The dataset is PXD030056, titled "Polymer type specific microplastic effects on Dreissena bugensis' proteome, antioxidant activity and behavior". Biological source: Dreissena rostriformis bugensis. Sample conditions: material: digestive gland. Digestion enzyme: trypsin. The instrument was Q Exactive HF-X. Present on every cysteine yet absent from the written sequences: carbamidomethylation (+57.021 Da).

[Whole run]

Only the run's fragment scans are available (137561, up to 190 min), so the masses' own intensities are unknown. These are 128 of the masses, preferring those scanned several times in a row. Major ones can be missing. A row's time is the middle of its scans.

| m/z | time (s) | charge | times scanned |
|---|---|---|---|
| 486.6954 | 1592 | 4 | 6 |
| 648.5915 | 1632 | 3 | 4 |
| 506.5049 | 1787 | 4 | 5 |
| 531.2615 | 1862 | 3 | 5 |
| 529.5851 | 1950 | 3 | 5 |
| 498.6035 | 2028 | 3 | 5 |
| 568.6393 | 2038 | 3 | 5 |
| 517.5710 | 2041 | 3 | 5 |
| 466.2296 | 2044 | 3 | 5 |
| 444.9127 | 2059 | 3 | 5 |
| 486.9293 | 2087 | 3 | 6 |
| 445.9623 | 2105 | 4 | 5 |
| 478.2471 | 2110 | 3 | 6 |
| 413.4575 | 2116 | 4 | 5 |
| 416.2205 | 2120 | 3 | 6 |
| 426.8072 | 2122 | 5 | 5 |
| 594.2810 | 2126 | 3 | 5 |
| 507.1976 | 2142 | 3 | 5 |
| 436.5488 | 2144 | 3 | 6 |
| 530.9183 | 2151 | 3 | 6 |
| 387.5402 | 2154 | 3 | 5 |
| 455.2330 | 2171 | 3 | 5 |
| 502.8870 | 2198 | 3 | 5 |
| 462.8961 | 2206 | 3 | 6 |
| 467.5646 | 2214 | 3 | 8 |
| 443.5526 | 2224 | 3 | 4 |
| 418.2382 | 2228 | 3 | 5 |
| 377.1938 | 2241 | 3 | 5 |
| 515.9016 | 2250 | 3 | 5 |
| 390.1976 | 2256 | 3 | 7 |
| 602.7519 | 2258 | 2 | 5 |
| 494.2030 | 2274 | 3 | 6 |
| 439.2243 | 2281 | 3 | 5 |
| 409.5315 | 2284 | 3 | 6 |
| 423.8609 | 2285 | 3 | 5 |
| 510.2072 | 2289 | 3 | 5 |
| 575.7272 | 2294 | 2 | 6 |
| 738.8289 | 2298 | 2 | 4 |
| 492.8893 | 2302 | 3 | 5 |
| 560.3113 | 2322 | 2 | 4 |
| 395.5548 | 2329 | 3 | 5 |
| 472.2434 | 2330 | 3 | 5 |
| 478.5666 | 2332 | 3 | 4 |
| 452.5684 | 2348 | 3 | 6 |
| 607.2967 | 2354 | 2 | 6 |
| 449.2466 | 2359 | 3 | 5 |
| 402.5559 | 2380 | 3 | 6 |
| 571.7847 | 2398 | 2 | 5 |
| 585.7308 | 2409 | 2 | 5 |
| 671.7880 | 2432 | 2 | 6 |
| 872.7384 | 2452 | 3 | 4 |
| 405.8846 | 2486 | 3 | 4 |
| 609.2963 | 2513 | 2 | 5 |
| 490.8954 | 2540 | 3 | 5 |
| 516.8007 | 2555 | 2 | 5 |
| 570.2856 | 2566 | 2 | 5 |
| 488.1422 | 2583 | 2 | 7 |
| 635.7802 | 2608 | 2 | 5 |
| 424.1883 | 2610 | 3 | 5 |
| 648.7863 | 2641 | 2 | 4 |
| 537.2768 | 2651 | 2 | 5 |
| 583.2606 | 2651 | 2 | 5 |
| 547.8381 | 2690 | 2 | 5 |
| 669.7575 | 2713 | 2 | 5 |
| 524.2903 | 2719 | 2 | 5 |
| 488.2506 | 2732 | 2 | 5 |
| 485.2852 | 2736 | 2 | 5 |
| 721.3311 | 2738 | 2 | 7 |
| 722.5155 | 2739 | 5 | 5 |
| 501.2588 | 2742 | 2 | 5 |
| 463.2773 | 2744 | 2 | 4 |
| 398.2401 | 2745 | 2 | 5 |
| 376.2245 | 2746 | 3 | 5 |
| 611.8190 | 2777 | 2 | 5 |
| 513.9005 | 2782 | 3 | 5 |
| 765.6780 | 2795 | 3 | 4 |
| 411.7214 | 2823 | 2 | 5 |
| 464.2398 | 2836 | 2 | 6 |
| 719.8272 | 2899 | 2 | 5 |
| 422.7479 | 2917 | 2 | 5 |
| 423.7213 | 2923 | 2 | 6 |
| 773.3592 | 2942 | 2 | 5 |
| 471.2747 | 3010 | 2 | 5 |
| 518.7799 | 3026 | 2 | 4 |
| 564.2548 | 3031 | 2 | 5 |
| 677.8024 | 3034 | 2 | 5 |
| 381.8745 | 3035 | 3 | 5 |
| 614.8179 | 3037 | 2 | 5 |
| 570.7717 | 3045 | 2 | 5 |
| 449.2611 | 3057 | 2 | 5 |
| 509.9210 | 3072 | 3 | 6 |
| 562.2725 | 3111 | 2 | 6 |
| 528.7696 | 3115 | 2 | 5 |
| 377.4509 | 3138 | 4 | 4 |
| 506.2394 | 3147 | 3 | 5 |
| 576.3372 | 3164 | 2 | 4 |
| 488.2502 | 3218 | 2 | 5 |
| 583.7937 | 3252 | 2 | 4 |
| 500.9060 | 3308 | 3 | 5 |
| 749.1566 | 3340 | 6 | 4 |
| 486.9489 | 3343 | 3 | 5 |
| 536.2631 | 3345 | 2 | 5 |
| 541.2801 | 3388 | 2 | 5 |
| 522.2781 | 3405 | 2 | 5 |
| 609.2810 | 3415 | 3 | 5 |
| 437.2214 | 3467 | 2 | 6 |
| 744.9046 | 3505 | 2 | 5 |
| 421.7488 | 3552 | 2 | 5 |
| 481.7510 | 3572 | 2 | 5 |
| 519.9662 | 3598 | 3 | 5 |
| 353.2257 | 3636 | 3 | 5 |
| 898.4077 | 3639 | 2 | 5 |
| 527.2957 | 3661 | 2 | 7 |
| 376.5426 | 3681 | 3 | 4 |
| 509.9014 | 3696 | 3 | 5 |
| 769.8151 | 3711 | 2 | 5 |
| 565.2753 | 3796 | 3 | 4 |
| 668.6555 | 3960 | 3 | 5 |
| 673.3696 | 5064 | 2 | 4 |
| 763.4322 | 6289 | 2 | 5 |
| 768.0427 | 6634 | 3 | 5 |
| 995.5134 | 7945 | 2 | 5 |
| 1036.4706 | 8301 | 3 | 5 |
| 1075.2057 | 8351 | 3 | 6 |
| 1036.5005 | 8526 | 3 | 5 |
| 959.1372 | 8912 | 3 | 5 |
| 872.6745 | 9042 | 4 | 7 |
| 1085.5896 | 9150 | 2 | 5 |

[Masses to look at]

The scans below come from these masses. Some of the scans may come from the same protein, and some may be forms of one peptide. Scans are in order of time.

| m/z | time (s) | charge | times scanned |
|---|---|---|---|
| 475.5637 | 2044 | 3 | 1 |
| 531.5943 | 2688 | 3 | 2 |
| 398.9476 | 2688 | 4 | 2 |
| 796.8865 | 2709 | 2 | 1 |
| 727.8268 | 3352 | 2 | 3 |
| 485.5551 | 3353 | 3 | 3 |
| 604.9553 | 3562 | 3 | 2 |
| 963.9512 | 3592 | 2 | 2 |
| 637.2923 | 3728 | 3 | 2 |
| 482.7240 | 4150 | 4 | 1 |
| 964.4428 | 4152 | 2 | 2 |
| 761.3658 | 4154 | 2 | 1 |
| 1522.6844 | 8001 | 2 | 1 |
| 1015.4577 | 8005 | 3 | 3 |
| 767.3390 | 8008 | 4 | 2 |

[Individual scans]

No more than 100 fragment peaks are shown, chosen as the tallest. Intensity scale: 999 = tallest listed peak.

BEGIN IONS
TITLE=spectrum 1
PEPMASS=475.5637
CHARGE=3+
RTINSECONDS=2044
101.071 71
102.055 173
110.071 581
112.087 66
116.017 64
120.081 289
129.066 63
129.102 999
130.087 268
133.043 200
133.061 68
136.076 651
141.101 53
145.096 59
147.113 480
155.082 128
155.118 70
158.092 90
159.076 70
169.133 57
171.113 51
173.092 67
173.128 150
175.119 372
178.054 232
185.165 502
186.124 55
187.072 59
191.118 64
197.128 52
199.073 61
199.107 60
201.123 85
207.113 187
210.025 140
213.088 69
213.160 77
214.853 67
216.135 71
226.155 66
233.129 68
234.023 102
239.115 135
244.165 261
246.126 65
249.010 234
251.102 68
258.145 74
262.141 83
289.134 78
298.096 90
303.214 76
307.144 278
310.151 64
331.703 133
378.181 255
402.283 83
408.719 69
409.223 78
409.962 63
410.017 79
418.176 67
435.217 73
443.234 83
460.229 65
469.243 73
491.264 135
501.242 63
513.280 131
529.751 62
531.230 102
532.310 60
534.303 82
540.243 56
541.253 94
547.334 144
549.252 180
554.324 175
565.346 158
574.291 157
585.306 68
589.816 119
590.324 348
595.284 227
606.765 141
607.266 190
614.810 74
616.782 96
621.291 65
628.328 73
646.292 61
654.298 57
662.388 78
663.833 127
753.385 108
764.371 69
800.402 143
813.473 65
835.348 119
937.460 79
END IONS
Hits:
1. VLDCHTAHIACK (99%)
Ion assignments: 129.10 (y1-H2O), 110.07 (immonium H), 185.17 (a2), 147.11 (y1), 307.14 (y2), 130.09 (y1-NH3), 378.18 (y3), 133.04 (immonium C(cam)), 607.27 (b5-H2O), 549.25 (y9 2+), 800.40 (y7), 606.77 (y10 2+), 491.26 (y4), 937.46 (y8), 289.13 (y2-H2O), 213.16 (b2), 469.24 (y8 2+), 628.33 (y5), 460.23 (y8-H2O 2+), 310.15 (internal HTA), 654.30 (y11-H2O 2+), 540.24 (y9-H2O 2+)

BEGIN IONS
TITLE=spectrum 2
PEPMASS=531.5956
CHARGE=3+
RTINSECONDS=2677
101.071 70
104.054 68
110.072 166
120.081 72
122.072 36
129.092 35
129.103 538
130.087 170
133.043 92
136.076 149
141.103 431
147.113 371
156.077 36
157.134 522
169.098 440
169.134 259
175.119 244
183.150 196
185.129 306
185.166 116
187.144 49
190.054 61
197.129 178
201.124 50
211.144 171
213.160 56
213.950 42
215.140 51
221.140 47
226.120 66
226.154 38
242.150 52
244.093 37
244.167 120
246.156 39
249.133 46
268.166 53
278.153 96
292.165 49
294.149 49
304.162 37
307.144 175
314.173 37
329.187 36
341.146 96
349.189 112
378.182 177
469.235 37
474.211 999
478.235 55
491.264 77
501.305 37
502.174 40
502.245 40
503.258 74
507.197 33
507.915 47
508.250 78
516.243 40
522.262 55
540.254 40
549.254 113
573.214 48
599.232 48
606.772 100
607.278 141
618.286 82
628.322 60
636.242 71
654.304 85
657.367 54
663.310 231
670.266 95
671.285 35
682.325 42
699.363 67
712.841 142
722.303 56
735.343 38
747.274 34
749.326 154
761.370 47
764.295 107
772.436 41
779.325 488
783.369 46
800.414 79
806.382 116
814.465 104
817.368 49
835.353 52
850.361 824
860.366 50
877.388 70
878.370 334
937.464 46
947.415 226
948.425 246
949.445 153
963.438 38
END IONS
Relative to scan 1, the neutral mass is about 168.10 Da heavier. Shared peaks include that scan's y3, y4, y5, y7, y8, y8 2+, y9 2+ and y10 2+.
Hits:
1. APVLDCHTAHIACK (99%)
Ion assignments: 129.10 (y1-H2O), 169.10 (b2), 141.10 (a2), 147.11 (y1), 663.31 (y11 2+), 378.18 (y3), 307.14 (y2), 130.09 (y1-NH3), 110.07 (immonium H), 712.84 (y12 2+), 607.28 (y10 2+ M+1), 549.25 (y9 2+), 606.77 (y10 2+), 133.04 (immonium C(cam)), 654.30 (y11-H2O 2+), 800.41 (y7), 508.25 (y13 3+ M+1), 491.26 (y4), 699.36 (y6), 628.32 (y5), 268.17 (b3), 761.37 (y13 2+), 507.92 (y13 3+), 937.46 (y8), 540.25 (y9-H2O 2+), 469.24 (y8 2+)

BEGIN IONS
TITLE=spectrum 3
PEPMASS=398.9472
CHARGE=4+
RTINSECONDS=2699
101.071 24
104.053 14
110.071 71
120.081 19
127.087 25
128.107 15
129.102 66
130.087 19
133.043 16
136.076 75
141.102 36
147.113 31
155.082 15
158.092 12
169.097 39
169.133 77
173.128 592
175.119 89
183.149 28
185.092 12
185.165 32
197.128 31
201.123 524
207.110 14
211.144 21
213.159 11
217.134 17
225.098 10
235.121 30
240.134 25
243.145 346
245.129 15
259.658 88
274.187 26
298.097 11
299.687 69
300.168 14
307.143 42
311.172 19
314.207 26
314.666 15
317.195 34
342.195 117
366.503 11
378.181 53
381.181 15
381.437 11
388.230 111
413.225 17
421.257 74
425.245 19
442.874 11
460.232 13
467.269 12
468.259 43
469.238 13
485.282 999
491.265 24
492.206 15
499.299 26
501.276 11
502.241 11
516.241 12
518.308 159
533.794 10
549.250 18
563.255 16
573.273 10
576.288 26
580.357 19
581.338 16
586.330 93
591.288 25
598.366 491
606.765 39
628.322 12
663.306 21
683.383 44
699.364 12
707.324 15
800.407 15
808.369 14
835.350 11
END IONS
Same neutral mass as scan 2, at another charge and at about the same time. Shared peaks include scan 2's y4, y5, y6, y7, y8 2+, y9 2+, y10 2+ and y11 2+.
Hits:
1. APVLDCHTAHIACK (90%)
Ion assignments: 110.07 (immonium H), 129.10 (y1-H2O), 378.18 (y3), 307.14 (y2), 606.77 (y10 2+), 169.10 (b2), 141.10 (a2), 147.11 (y1), 491.27 (y4), 663.31 (y11 2+), 130.09 (y1-NH3), 549.25 (y9 2+), 133.04 (immonium C(cam)), 800.41 (y7), 314.67 (y5 2+), 460.23 (y8-H2O 2+), 469.24 (y8 2+), 628.32 (y5), 699.36 (y6), 366.50 (y9 3+)

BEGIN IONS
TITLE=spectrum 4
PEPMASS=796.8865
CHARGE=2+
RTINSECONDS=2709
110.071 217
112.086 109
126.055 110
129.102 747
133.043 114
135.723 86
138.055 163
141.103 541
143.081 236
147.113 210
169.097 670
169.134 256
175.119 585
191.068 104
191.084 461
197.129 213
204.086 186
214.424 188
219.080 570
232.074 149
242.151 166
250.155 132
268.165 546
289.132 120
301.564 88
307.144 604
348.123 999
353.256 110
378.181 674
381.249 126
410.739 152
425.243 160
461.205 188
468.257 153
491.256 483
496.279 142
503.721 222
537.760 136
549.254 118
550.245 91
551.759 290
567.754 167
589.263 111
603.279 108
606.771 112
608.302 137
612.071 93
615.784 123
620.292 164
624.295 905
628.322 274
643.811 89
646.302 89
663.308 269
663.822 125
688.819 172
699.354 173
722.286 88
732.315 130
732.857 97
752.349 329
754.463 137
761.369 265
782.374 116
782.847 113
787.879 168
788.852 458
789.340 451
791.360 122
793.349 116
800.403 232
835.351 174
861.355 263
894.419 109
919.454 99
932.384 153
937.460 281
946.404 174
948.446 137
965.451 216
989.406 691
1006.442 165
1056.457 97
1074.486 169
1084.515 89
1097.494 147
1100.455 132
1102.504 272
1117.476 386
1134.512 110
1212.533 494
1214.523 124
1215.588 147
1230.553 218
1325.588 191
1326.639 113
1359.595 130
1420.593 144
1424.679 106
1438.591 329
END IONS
The same neutral mass as scan 3, in a different charge state and at about the same time. The peaks in common include that scan's y3, y4, y5, y6, y7, y9 2+, y10 2+ and y11 2+.
Hits:
1. APVLDCHTAHIACK (99%)
Ion assignments: 129.10 (y1-H2O), 378.18 (y3), 169.10 (b2), 307.14 (y2), 268.17 (b3), 141.10 (a2), 1212.53 (y10), 491.26 (y4), 752.35 (y13-H2O 2+), 551.76 (b10 2+), 937.46 (y8), 628.32 (y5), 1102.50 (b10), 663.31 (y11 2+), 761.37 (y13 2+), 800.40 (y7), 110.07 (immonium H), 965.45 (b9), 147.11 (y1), 1325.59 (y11), 699.35 (y6), 787.88 (p-H2O 2+), 425.24 (internal PVLD), 1097.49 (y9), 1215.59 (b11), 496.28 (b5), 608.30 (b11 2+), 250.16 (b3-H2O), 381.25 (b4), 289.13 (y2-H2O), 549.25 (y9 2+), 133.04 (immonium C(cam)), 606.77 (y10 2+), 353.26 (a4), 894.42 (b8), 1424.68 (y12), 919.45 (y8-H2O), 1084.52 (b10-H2O), 643.81 (b12 2+)

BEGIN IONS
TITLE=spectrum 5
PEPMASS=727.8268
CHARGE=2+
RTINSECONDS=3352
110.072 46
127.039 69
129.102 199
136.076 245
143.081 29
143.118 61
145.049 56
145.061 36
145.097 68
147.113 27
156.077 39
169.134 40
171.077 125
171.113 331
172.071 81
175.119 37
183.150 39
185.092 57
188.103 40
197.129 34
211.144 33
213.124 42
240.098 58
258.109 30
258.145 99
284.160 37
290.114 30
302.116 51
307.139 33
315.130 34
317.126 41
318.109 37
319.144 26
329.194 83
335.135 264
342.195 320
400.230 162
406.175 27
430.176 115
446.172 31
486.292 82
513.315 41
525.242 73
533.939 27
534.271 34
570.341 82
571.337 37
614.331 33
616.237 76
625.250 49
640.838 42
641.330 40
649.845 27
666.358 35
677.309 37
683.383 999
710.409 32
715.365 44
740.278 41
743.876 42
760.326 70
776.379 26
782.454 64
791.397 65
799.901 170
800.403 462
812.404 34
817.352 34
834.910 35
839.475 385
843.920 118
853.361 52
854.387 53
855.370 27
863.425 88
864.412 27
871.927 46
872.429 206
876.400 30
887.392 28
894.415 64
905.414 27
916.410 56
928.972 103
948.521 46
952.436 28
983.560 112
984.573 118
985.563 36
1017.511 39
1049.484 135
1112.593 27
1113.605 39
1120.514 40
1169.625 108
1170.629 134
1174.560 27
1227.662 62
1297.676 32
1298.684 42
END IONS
Hits:
1. NGYAPVLDCHTAH (95%)
Ion assignments: 335.14 (b3), 136.08 (immonium Y), 1049.48 (y9), 172.07 (b2), 525.24 (y9 2+), 853.36 (y7), 625.25 (y5), 110.07 (immonium H), 715.37 (b7), 740.28 (y6), 317.13 (b3-H2O), 1120.51 (y10), 156.08 (y1), 318.11 (b3-NH3), 812.40 (b8-H2O), 307.14 (a3), 952.44 (y8), 406.18 (b4)

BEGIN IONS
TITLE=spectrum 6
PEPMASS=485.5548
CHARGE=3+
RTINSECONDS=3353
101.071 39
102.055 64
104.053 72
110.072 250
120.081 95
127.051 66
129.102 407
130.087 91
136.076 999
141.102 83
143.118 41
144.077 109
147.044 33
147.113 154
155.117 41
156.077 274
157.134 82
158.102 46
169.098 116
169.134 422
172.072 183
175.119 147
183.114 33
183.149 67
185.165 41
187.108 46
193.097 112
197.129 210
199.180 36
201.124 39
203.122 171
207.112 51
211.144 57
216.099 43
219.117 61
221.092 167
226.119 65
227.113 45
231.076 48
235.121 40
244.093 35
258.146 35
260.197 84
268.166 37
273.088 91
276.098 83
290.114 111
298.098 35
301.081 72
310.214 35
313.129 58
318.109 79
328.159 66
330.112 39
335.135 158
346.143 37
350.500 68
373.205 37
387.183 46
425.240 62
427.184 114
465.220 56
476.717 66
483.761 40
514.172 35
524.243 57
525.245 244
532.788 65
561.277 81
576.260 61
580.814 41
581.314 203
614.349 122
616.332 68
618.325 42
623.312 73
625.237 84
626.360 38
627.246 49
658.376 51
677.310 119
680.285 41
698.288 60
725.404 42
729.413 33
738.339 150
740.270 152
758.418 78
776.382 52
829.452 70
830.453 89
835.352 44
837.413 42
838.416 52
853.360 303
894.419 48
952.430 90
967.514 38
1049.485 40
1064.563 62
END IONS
Same neutral mass as scan 5, in a different charge state and at about the same time. Shared peaks include scan 5's b2, b3, y1, y7, y8, y9 and y9 2+.
Hits:
1. NGYAPVLDCHTAH (99%)
Ion assignments: 136.08 (immonium Y), 853.36 (y7), 156.08 (y1), 110.07 (immonium H), 525.25 (y9 2+), 172.07 (b2), 335.14 (b3), 427.18 (y7 2+), 144.08 (a2), 952.43 (y8), 318.11 (b3-NH3), 476.72 (y8 2+), 328.16 (y3), 425.24 (internal PVLD), 313.13 (y5 2+), 465.22 (y4), 227.11 (y2), 835.35 (y7-H2O), 1049.49 (y9), 268.17 (internal APV), 310.21 (internal PVL), 514.17 (internal DCHT)

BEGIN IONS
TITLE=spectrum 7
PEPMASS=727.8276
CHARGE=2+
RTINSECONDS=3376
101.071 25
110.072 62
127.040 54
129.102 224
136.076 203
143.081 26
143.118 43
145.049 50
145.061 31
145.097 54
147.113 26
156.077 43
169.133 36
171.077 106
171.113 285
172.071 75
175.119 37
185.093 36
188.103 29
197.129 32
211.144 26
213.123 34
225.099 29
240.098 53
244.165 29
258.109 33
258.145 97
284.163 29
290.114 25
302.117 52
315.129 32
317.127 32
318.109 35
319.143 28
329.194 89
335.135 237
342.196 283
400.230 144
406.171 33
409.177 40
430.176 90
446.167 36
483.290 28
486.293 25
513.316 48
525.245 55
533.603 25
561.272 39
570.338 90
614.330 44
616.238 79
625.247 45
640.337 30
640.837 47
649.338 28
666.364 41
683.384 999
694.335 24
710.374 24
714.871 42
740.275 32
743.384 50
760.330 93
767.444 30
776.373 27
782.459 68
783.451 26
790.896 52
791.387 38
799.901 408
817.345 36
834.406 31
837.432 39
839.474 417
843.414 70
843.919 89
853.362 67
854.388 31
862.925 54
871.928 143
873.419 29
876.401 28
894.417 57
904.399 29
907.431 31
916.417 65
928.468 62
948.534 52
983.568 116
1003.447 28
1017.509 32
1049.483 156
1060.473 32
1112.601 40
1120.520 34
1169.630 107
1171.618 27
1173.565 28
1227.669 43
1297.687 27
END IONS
The same precursor as scan 5 and at about the same time. Recurring here: that scan's b4, y1, y5, y6, y7, y9, y9 2+ and y10.
Hits:
1. NGYAPVLDCHTAH (90%)
Ion assignments: 335.14 (b3), 136.08 (immonium Y), 1049.48 (y9), 172.07 (b2), 853.36 (y7), 110.07 (immonium H), 525.25 (y9 2+), 625.25 (y5), 156.08 (y1), 318.11 (b3-NH3), 1120.52 (y10), 406.17 (b4), 740.28 (y6), 317.13 (b3-H2O)

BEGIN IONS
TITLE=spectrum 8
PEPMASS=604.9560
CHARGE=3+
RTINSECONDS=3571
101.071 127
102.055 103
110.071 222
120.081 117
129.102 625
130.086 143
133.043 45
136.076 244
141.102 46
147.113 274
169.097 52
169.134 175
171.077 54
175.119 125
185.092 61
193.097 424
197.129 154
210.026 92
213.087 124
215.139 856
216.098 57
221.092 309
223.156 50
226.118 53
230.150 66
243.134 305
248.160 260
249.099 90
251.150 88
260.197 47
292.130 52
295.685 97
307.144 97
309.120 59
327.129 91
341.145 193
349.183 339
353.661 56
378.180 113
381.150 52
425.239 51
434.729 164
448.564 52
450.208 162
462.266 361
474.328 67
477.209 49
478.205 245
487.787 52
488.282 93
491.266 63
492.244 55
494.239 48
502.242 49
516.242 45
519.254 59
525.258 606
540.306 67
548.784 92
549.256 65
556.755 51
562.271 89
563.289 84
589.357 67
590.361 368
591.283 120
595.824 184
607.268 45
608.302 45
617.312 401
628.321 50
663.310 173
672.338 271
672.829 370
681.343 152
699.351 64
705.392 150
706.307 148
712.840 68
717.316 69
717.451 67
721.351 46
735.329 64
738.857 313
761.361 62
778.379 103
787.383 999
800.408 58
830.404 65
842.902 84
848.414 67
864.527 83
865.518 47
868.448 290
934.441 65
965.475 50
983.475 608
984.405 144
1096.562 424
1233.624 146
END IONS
Against scan 2, this peptide measures about 220.08 Da heavier. Recurring here: that scan's y4, y5, y6, y7, y9 2+, y11 2+, y12 2+ and y13 2+.
Hits:
1. GYAPVLDCHTAHIACK (99%)
Ion assignments: 129.10 (y1-H2O), 193.10 (a2), 221.09 (b2), 147.11 (y1), 136.08 (immonium Y), 110.07 (immonium H), 663.31 (y11 2+), 130.09 (y1-NH3), 378.18 (y3), 307.14 (y2), 712.84 (y12 2+), 549.26 (y9 2+), 699.35 (y6), 491.27 (y4), 761.36 (y13 2+), 800.41 (y7), 292.13 (b3), 628.32 (y5), 133.04 (immonium C(cam))

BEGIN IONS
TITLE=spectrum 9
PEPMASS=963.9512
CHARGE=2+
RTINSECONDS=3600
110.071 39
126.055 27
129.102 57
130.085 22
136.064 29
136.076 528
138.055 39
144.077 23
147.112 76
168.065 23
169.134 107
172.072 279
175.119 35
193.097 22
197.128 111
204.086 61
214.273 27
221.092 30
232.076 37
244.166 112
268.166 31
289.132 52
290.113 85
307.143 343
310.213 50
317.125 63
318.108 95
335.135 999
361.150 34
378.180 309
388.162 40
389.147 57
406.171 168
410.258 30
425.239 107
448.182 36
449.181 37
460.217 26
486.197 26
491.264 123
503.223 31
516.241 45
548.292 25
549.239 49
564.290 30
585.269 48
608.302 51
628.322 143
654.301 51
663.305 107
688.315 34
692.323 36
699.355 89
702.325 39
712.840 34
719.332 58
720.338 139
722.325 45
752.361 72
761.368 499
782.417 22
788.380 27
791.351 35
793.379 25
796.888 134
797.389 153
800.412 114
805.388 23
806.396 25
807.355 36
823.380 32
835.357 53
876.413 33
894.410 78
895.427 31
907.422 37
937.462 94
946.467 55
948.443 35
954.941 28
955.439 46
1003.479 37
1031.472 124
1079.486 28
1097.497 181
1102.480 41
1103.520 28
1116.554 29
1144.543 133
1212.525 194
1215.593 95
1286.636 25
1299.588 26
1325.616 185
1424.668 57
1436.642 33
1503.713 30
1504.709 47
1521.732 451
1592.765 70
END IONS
Against scan 8, this peptide measures about 114.04 Da heavier. Shared peaks include that scan's y3, y4, y5, y6, y7, y11 2+, y12 2+ and y13 2+. Moved by the same mass: that scan's b2 to 335.14 (b3 here), b3 to 406.17 (b4 here).
Hits:
1. NGYAPVLDCHTAHIACK (99%)
Ion assignments: 335.14 (b3), 136.08 (immonium Y), 761.37 (y13 2+), 1521.73 (y13), 307.14 (y2), 378.18 (y3), 172.07 (b2), 1212.53 (y10), 1325.62 (y11), 1097.50 (y9), 406.17 (b4), 797.39 (y14 2+ M+1), 628.32 (y5), 796.89 (y14 2+), 491.26 (y4), 800.41 (y7), 197.13 (internal PV), 663.31 (y11 2+), 169.13 (internal PV-CO), 425.24 (internal PVLD), 318.11 (b3-NH3), 937.46 (y8), 699.36 (y6), 290.11 (y2-NH3), 147.11 (y1), 752.36 (y13-H2O 2+), 1592.77 (y14), 317.13 (b3-H2O), 389.15 (b4-NH3), 129.10 (y1-H2O), 1424.67 (y12), 289.13 (y2-H2O), 654.30 (y11-H2O 2+), 310.21 (internal PVL), 585.27 (b6-NH3), 1504.71 (y13-NH3), 955.44 (p-NH3 2+), 722.33 (internal PVLDCH), 388.16 (b4-H2O), 110.07 (immonium H), 232.08 (internal AC), 361.15 (y3-NH3), 712.84 (y12 2+), 1436.64 (b13), 503.22 (b5), 268.17 (internal APV), 1503.71 (y13-H2O), 221.09 (internal GY), 954.94 (p-H2O 2+), 1079.49 (y9-H2O), 788.38 (y14-NH3 2+), 1299.59 (b12), 486.20 (b5-NH3), 144.08 (a2), 130.09 (y1-NH3), 193.10 (internal GY-CO)

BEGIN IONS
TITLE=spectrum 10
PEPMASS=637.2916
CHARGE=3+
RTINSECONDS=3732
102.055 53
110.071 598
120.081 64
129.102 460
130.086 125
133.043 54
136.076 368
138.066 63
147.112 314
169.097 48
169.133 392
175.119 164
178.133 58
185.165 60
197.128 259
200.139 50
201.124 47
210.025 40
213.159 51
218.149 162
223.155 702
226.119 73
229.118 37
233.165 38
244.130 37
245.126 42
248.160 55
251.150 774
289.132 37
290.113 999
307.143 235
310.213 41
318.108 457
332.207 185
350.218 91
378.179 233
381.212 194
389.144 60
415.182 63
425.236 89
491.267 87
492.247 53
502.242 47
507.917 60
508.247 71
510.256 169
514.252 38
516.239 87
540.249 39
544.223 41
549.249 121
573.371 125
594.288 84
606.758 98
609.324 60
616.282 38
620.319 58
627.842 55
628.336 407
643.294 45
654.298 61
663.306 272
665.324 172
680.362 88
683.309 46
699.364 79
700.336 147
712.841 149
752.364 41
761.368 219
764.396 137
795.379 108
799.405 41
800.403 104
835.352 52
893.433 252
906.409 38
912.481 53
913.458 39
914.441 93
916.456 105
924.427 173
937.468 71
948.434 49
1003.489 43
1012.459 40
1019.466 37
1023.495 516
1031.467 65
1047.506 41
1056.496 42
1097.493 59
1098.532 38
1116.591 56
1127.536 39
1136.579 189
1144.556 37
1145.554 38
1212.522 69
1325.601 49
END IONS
Against scan 9, this peptide measures about 17.03 Da lighter. Shared peaks include scan 9's y7, y8, y9, y10, y11, y11 2+, y12 2+ and y13 2+. Shifted by that mass: scan 9's b3 to 318.11, b4 to 389.14.
Hits:
1. N(-17.03)GYAPVLDCHTAHIACK (70%)
2. something unlisted (30%)
Ion assignments: 290.11 (a3), 110.07 (immonium H), 129.10 (y1-H2O), 318.11 (b3), 136.08 (immonium Y), 147.11 (y1), 663.31 (y11 2+), 307.14 (y2), 378.18 (y3), 761.37 (y13 2+), 712.84 (y12 2+), 130.09 (y1-NH3), 549.25 (y9 2+), 800.40 (y7), 606.76 (y10 2+), 425.24 (internal PVLD), 491.27 (y4), 699.36 (y6), 937.47 (y8), 1212.52 (y10), 654.30 (y11-H2O 2+), 389.14 (b4), 1097.49 (y9), 133.04 (immonium C(cam)), 1325.60 (y11), 310.21 (internal PVL), 752.36 (y13-H2O 2+), 540.25 (y9-H2O 2+), 289.13 (y2-H2O)

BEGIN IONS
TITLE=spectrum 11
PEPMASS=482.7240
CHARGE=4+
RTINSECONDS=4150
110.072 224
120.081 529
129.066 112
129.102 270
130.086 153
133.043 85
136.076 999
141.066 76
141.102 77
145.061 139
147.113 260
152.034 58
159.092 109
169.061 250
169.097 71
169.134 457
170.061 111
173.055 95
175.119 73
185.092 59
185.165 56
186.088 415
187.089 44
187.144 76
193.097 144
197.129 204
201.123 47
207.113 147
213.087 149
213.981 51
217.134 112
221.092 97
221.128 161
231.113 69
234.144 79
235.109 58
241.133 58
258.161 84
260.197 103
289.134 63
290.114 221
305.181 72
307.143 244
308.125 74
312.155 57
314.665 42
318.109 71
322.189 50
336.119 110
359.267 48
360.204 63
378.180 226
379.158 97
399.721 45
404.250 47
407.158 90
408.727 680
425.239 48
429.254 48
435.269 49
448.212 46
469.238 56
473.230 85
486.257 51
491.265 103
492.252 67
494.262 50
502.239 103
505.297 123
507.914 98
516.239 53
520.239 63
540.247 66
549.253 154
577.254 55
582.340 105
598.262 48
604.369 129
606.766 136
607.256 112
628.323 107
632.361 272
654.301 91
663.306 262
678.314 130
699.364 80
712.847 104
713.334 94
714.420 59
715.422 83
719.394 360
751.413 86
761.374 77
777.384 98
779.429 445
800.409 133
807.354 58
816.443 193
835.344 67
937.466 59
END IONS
Against scan 9, the neutral mass is about 0.98 Da heavier. The peaks in common include that scan's y4, y5, y6, y7, y8, y11 2+, y12 2+ and y13 2+. Shifted by that mass: scan 9's b2 to 173.06, b3 to 336.12, b4 to 407.16.
Hits:
1. N(+0.98)GYAPVLDCHTAHIACK (98%)
Ion assignments: 136.08 (immonium Y), 129.10 (y1-H2O), 663.31 (y11 2+), 147.11 (y1), 307.14 (y2), 378.18 (y3), 110.07 (immonium H), 290.11 (y2-NH3), 549.25 (y9 2+), 130.09 (y1-NH3), 145.06 (a2), 606.77 (y10 2+), 800.41 (y7), 336.12 (b3), 628.32 (y5), 712.85 (y12 2+), 491.27 (y4), 507.91 (y13 3+), 379.16 (a4), 173.06 (b2), 654.30 (y11-H2O 2+), 407.16 (b4), 133.04 (immonium C(cam)), 699.36 (y6), 761.37 (y13 2+), 308.13 (a3), 318.11 (b3-H2O), 540.25 (y9-H2O 2+), 289.13 (y2-H2O), 937.47 (y8), 469.24 (y8 2+), 322.19 (internal AHI), 425.24 (internal PVLD), 314.67 (y5 2+)

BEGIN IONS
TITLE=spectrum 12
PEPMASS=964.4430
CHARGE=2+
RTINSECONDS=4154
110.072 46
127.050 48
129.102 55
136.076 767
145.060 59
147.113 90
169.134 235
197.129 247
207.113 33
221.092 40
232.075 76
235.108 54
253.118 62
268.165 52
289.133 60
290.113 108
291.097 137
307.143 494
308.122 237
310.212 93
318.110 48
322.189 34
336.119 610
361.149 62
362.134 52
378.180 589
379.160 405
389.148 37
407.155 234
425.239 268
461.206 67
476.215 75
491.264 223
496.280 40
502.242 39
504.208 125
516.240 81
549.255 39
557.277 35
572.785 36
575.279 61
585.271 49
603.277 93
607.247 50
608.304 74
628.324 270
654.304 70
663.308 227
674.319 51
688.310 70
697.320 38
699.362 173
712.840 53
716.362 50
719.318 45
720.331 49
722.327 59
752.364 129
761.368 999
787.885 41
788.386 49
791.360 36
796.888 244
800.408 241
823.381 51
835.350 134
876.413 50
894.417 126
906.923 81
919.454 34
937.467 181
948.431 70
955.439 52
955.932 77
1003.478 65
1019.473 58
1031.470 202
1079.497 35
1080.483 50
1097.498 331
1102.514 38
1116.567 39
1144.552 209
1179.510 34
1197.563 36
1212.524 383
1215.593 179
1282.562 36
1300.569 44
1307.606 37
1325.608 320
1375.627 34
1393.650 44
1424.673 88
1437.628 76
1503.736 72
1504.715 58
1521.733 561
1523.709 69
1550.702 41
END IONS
Same neutral mass as scan 11, in a different charge state and at about the same time. Recurring here: scan 11's y5, y6, y7, y8, y9 2+, y11 2+, y12 2+ and y13 2+.
Hits:
1. N(+0.98)GYAPVLDCHTAHIACK (99%)
Ion assignments: 761.37 (y13 2+), 136.08 (immonium Y), 336.12 (b3), 378.18 (y3), 1521.73 (y13), 307.14 (y2), 379.16 (a4), 1212.52 (y10), 1097.50 (y9), 1325.61 (y11), 628.32 (y5), 425.24 (internal PVLD), 197.13 (internal PV), 796.89 (y14 2+), 800.41 (y7), 308.12 (a3), 169.13 (internal PV-CO), 407.16 (b4), 663.31 (y11 2+), 491.26 (y4), 937.47 (y8), 699.36 (y6), 752.36 (y13-H2O 2+), 504.21 (b5), 290.11 (y2-NH3), 310.21 (internal PVL), 603.28 (b6), 147.11 (y1), 1424.67 (y12), 906.92 (y16 2+), 955.93 (p-NH3 2+), 1437.63 (b13), 232.08 (internal AC), 476.22 (a5), 654.30 (y11-H2O 2+), 575.28 (a6), 289.13 (y2-H2O), 722.33 (internal PVLDCH), 145.06 (a2), 1504.72 (y13-NH3), 129.10 (y1-H2O), 235.11 (internal YA), 712.84 (y12 2+), 268.17 (internal APV), 955.44 (p-H2O 2+), 716.36 (b7), 788.39 (y14-H2O 2+ M+1), 585.27 (b6-H2O), 318.11 (b3-H2O), 110.07 (immonium H), 719.32 (b13 2+), 1300.57 (b12), 1550.70 (b14), 787.89 (y14-H2O 2+), 221.09 (internal GY), 549.26 (y9 2+), 389.15 (b4-H2O), 1307.61 (y11-H2O), 1282.56 (b12-H2O), 919.45 (y8-H2O), 322.19 (internal AHI), 207.11 (internal YA-CO)

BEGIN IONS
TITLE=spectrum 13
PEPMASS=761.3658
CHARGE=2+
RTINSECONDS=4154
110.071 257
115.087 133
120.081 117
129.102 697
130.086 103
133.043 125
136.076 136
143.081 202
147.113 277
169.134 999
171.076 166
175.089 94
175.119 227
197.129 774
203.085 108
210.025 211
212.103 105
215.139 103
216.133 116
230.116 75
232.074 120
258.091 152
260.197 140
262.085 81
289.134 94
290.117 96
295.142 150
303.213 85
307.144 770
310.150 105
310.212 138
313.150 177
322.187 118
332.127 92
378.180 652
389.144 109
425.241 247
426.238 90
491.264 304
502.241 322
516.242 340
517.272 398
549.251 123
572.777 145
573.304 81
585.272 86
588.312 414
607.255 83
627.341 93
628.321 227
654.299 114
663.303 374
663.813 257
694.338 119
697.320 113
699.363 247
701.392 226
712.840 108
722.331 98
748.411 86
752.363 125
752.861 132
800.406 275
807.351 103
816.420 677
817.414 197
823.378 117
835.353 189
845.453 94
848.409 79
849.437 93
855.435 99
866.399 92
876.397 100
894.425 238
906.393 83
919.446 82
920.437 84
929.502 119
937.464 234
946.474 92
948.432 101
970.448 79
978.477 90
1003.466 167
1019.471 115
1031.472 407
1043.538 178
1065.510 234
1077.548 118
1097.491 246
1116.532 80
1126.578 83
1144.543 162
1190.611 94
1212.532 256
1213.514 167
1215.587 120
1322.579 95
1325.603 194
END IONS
Relative to scan 4, this peptide measures about 71.04 Da lighter. The peaks in common include that scan's y6, y7, y8, y9, y9 2+, y10, y11 and y11 2+. Shifted by that mass: scan 4's b3 to 197.13 (b2 here), b4 to 310.21 (b3 here), b5 to 425.24 (b4 here), b8 to 823.38 (b7 here), b9 to 894.43 (b8 here).
Hits:
1. PVLDCHTAHIACK (99%)
Ion assignments: 169.13 (a2), 197.13 (b2), 307.14 (y2), 129.10 (y1-H2O), 378.18 (y3), 1031.47 (b9), 663.30 (y11 2+), 516.24 (b9 2+), 491.26 (y4), 147.11 (y1), 800.41 (y7), 110.07 (immonium H), 1212.53 (y10), 425.24 (b4), 699.36 (y6), 1097.49 (y9), 894.43 (b8), 937.46 (y8), 628.32 (y5), 1325.60 (y11), 1144.54 (b10), 572.78 (b10 2+), 310.21 (b3), 752.86 (p-NH3 2+), 133.04 (immonium C(cam)), 752.36 (p-H2O 2+), 549.25 (y9 2+), 1215.59 (b11), 232.07 (internal AC), 694.34 (a6), 322.19 (internal AHI), 823.38 (b7), 654.30 (y11-H2O 2+), 712.84 (y12 2+), 310.15 (internal HTA), 130.09 (y1-NH3), 876.40 (b8-H2O), 722.33 (b6), 290.12 (y2-NH3), 289.13 (y2-H2O), 585.27 (b5), 920.44 (y8-NH3), 919.45 (y8-H2O)

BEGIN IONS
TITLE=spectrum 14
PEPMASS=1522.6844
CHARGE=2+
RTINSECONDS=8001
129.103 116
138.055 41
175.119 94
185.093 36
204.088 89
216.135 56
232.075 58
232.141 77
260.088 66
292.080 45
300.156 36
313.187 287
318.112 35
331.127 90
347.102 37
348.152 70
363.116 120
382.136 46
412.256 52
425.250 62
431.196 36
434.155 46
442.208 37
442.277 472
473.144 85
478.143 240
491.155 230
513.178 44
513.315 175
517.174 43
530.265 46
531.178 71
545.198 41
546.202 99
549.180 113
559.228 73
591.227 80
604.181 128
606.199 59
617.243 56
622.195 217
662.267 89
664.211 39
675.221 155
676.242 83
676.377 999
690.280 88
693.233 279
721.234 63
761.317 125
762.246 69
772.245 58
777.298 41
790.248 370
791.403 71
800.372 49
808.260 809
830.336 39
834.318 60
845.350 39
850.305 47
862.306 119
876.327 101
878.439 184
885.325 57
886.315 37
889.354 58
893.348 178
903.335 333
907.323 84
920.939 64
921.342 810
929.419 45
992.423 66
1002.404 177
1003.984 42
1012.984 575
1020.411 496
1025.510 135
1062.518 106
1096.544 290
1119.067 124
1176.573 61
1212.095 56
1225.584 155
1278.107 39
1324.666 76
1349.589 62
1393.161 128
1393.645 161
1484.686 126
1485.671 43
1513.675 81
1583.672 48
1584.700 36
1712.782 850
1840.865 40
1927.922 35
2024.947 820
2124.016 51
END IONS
Hits:
1. SGDACMADLVPSKPMCVEAFSDYAPLGR (99%)
Ion assignments: 676.38 (y6), 1712.78 (y15), 2024.95 (y18), 921.34 (b9), 808.26 (b8), 1012.98 (y18 2+), 1020.41 (b10), 442.28 (y4), 790.25 (b8-H2O), 903.34 (b9-H2O), 1096.54 (y10), 313.19 (internal PSK), 693.23 (b7), 478.14 (internal DACM), 491.16 (b5), 622.20 (b6), 878.44 (y8), 893.35 (a9), 1002.40 (b10-H2O), 513.32 (y5), 675.22 (b7-H2O), 1225.58 (y11), 1025.51 (y9), 1393.16 (y25 2+), 604.18 (b6-H2O), 1484.69 (y13), 1119.07 (y20 2+), 363.12 (internal ACM), 1062.52 (y19 2+), 175.12 (y1), 331.13 (b4), 473.14 (b5-H2O), 1513.68 (p-H2O 2+), 232.14 (y2), 1324.67 (y12), 791.40 (y7), 260.09 (b3), 992.42 (a10), 920.94 (y16 2+), 425.25 (y4-NH3), 1176.57 (y21 2+), 232.08 (internal AC), 1212.10 (y22 2+), 617.24 (internal PMCVE), 216.14 (internal SK), 412.26 (internal VPSK), 2124.02 (y19), 434.16 (internal ACMA), 292.08 (internal CM), 1003.98 (y18-H2O 2+), 1840.87 (y16), 347.10 (internal DAC), 431.20 (internal MADL), 185.09 (internal PS), 300.16 (internal ADL), 1927.92 (y17), 318.11 (internal MAD)

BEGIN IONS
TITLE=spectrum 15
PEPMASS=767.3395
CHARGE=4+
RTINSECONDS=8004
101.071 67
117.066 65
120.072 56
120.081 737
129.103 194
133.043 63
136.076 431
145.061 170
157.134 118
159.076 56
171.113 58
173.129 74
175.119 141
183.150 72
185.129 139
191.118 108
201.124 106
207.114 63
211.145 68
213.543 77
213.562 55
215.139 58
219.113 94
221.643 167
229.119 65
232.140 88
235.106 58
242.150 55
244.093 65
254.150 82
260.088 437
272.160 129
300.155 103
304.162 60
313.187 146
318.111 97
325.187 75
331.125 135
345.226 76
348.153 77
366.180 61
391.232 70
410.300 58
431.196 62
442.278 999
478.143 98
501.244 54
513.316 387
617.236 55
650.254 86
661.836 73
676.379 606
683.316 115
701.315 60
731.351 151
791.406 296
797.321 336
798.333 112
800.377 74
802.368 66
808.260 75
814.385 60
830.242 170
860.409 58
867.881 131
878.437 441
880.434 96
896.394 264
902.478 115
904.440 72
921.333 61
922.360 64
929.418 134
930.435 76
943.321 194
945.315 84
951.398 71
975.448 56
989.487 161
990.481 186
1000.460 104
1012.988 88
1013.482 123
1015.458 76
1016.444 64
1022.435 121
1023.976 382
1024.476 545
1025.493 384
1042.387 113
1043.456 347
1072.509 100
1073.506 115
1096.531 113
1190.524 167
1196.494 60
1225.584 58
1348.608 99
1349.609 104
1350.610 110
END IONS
Compared with scan 14, this peptide measures about 21.97 Da heavier. Recurring here: scan 14's b8, y1, y2, y4, y5, y6, y7 and y8. Moved by the same mass, divided by the ion's charge: that scan's y18 2+ to 1023.98, y19 2+ to 1073.51.
Hits:
1. SGDACMADLVPSKPMCVEAFSDYAPLGR with a sodium ion in place of a proton (+21.982 Da) (unlocalised) (90%)
Ion assignments: 442.28 (y4), 120.08 (immonium F), 676.38 (y6), 1024.48 (y18 2+ M+1), 878.44 (y8), 260.09 (b3), 136.08 (immonium Y), 513.32 (y5), 1023.98 (y18 2+), 791.41 (y7), 145.06 (b2), 221.64 (y4 2+), 313.19 (internal PSK), 175.12 (y1), 331.13 (b4), 867.88 (y15 2+), 1073.51 (y19 2+), 191.12 (internal AF-CO), 201.12 (internal DL-CO), 300.16 (internal ADL), 478.14 (internal DACM), 318.11 (internal MAD), 219.11 (internal AF), 232.14 (y2), 1015.46 (y18-NH3 2+), 345.23 (y3), 808.26 (b8), 183.15 (internal PL-CO), 211.15 (internal PL), 229.12 (internal DL), 244.09 (internal GDA), 117.07 (a2), 133.04 (immonium C(cam)), 207.11 (internal FS-CO), 431.20 (internal MADL), 701.32 (internal PSKPMC), 171.11 (internal LG), 235.11 (internal FS), 975.45 (y17 2+)

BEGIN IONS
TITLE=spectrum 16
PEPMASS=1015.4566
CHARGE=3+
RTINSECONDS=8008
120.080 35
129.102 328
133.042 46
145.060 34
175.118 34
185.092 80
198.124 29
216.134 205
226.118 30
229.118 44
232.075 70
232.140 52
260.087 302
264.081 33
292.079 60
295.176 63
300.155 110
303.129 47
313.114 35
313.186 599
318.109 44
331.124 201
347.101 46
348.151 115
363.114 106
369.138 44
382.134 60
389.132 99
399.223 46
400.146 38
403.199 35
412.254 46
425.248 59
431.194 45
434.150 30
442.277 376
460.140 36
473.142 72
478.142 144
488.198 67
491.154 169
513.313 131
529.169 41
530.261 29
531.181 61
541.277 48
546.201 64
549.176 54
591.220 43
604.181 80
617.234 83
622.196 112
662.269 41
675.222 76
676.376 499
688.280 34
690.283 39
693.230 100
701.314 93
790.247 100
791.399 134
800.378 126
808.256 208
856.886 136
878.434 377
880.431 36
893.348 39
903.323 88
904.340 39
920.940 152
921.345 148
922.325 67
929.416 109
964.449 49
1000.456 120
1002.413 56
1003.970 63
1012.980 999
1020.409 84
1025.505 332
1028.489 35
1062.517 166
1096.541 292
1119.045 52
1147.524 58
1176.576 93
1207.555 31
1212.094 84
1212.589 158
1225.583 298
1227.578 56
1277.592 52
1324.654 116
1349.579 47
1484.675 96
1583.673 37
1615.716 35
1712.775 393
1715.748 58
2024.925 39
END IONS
Same neutral mass as scan 14, in a different charge state and at about the same time. The peaks in common include scan 14's y15, y16 2+, y18, y18 2+, y19 2+, y20 2+, y21 2+ and y22 2+.
Hits:
1. SGDACMADLVPSKPMCVEAFSDYAPLGR (99%)
Ion assignments: 1012.98 (y18 2+), 313.19 (internal PSK), 676.38 (y6), 1712.78 (y15), 878.43 (y8), 442.28 (y4), 1025.51 (y9), 260.09 (b3), 1225.58 (y11), 1096.54 (y10), 808.26 (b8), 216.13 (internal SK), 331.12 (b4), 491.15 (b5), 1062.52 (y19 2+), 1212.59 (y22 2+ M+1), 920.94 (y16 2+), 921.35 (b9), 478.14 (internal DACM), 856.89 (y15 2+), 791.40 (y7), 513.31 (y5), 1324.65 (y12), 622.20 (b6), 300.16 (internal ADL), 363.11 (internal ACM), 693.23 (b7), 790.25 (b8-H2O), 389.13 (internal PMC), 1484.68 (y13), 701.31 (internal PSKPMC), 1176.58 (y21 2+), 903.32 (b9-H2O), 1212.09 (y22 2+), 1020.41 (b10), 604.18 (b6-H2O), 185.09 (internal PS), 675.22 (b7-H2O), 473.14 (b5-H2O), 232.08 (internal AC), 488.20 (internal PMCV), 1003.97 (y18-H2O 2+), 295.18 (internal PSK-H2O), 292.08 (internal CM), 425.25 (y4-NH3), 1002.41 (b10-H2O), 1277.59 (y23 2+), 232.14 (y2), 1119.05 (y20 2+), 964.45 (y17 2+), 541.28 (internal PSKPM), 303.13 (a4), 412.25 (internal VPSK), 133.04 (immonium C(cam)), 399.22 (internal ADLV), 347.10 (internal DAC), 431.19 (internal MADL), 318.11 (internal MAD), 229.12 (internal DL), 2024.93 (y18), 893.35 (a9), 1615.72 (y14), 120.08 (immonium F), 313.11 (b4-H2O), 688.28 (internal PMCVEA), 145.06 (b2), 175.12 (y1), 264.08 (internal CM-CO), 1207.56 (y11-H2O), 434.15 (internal ACMA), 198.12 (internal SK-H2O)

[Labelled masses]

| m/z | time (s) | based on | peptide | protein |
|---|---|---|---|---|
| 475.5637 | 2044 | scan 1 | VLDCHTAHIACK | Elongation factor 1-alpha (A0A9D3Z4Q3) |
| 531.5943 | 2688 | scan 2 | APVLDCHTAHIACK | Elongation factor 1-alpha (A0A9D3Z4Q3) |
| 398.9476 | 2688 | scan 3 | APVLDCHTAHIACK | Elongation factor 1-alpha (A0A9D3Z4Q3) |
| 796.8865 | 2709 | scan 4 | APVLDCHTAHIACK | Elongation factor 1-alpha (A0A9D3Z4Q3) |
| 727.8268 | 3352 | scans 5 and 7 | NGYAPVLDCHTAH | Elongation factor 1-alpha (A0A9D3Z4Q3) |
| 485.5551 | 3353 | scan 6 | NGYAPVLDCHTAH | Elongation factor 1-alpha (A0A9D3Z4Q3) |
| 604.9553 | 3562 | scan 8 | GYAPVLDCHTAHIACK | Elongation factor 1-alpha (A0A9D3Z4Q3) |
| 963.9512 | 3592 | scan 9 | NGYAPVLDCHTAHIACK | Elongation factor 1-alpha (A0A9D3Z4Q3) |
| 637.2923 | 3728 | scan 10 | N(-17.03)GYAPVLDCHTAHIACK (uncertain) | Elongation factor 1-alpha (A0A9D3Z4Q3), if the peptide is right |
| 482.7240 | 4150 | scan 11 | N(+0.98)GYAPVLDCHTAHIACK | Elongation factor 1-alpha (A0A9D3Z4Q3) |
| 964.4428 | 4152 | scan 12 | N(+0.98)GYAPVLDCHTAHIACK | Elongation factor 1-alpha (A0A9D3Z4Q3) |
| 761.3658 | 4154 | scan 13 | PVLDCHTAHIACK | Elongation factor 1-alpha (A0A9D3Z4Q3) |
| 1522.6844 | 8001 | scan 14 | SGDACMADLVPSKPMCVEAFSDYAPLGR | Elongation factor 1-alpha (A0A9D3Z4Q3) |
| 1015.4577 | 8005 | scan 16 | SGDACMADLVPSKPMCVEAFSDYAPLGR | Elongation factor 1-alpha (A0A9D3Z4Q3) |
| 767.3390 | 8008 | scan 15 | SGDACMADLVPSKPMCVEAFSDYAPLGR and a sodium ion in place of a proton (+21.982 Da), position not fixed by the fragments | Elongation factor 1-alpha (A0A9D3Z4Q3) |

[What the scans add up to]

- Scans 1, 2, 3, 4, 5, 6, 7, 8, 9, 11, 12, 13, 14, 15 and 16: 7 peptides of Elongation factor 1-alpha (DPMN_070061, A0A9D3Z4Q3, Dreissena polymorpha). These scans cover residues 355-371 and 396-423 of its 459 residues. Scan 10 may belong here too.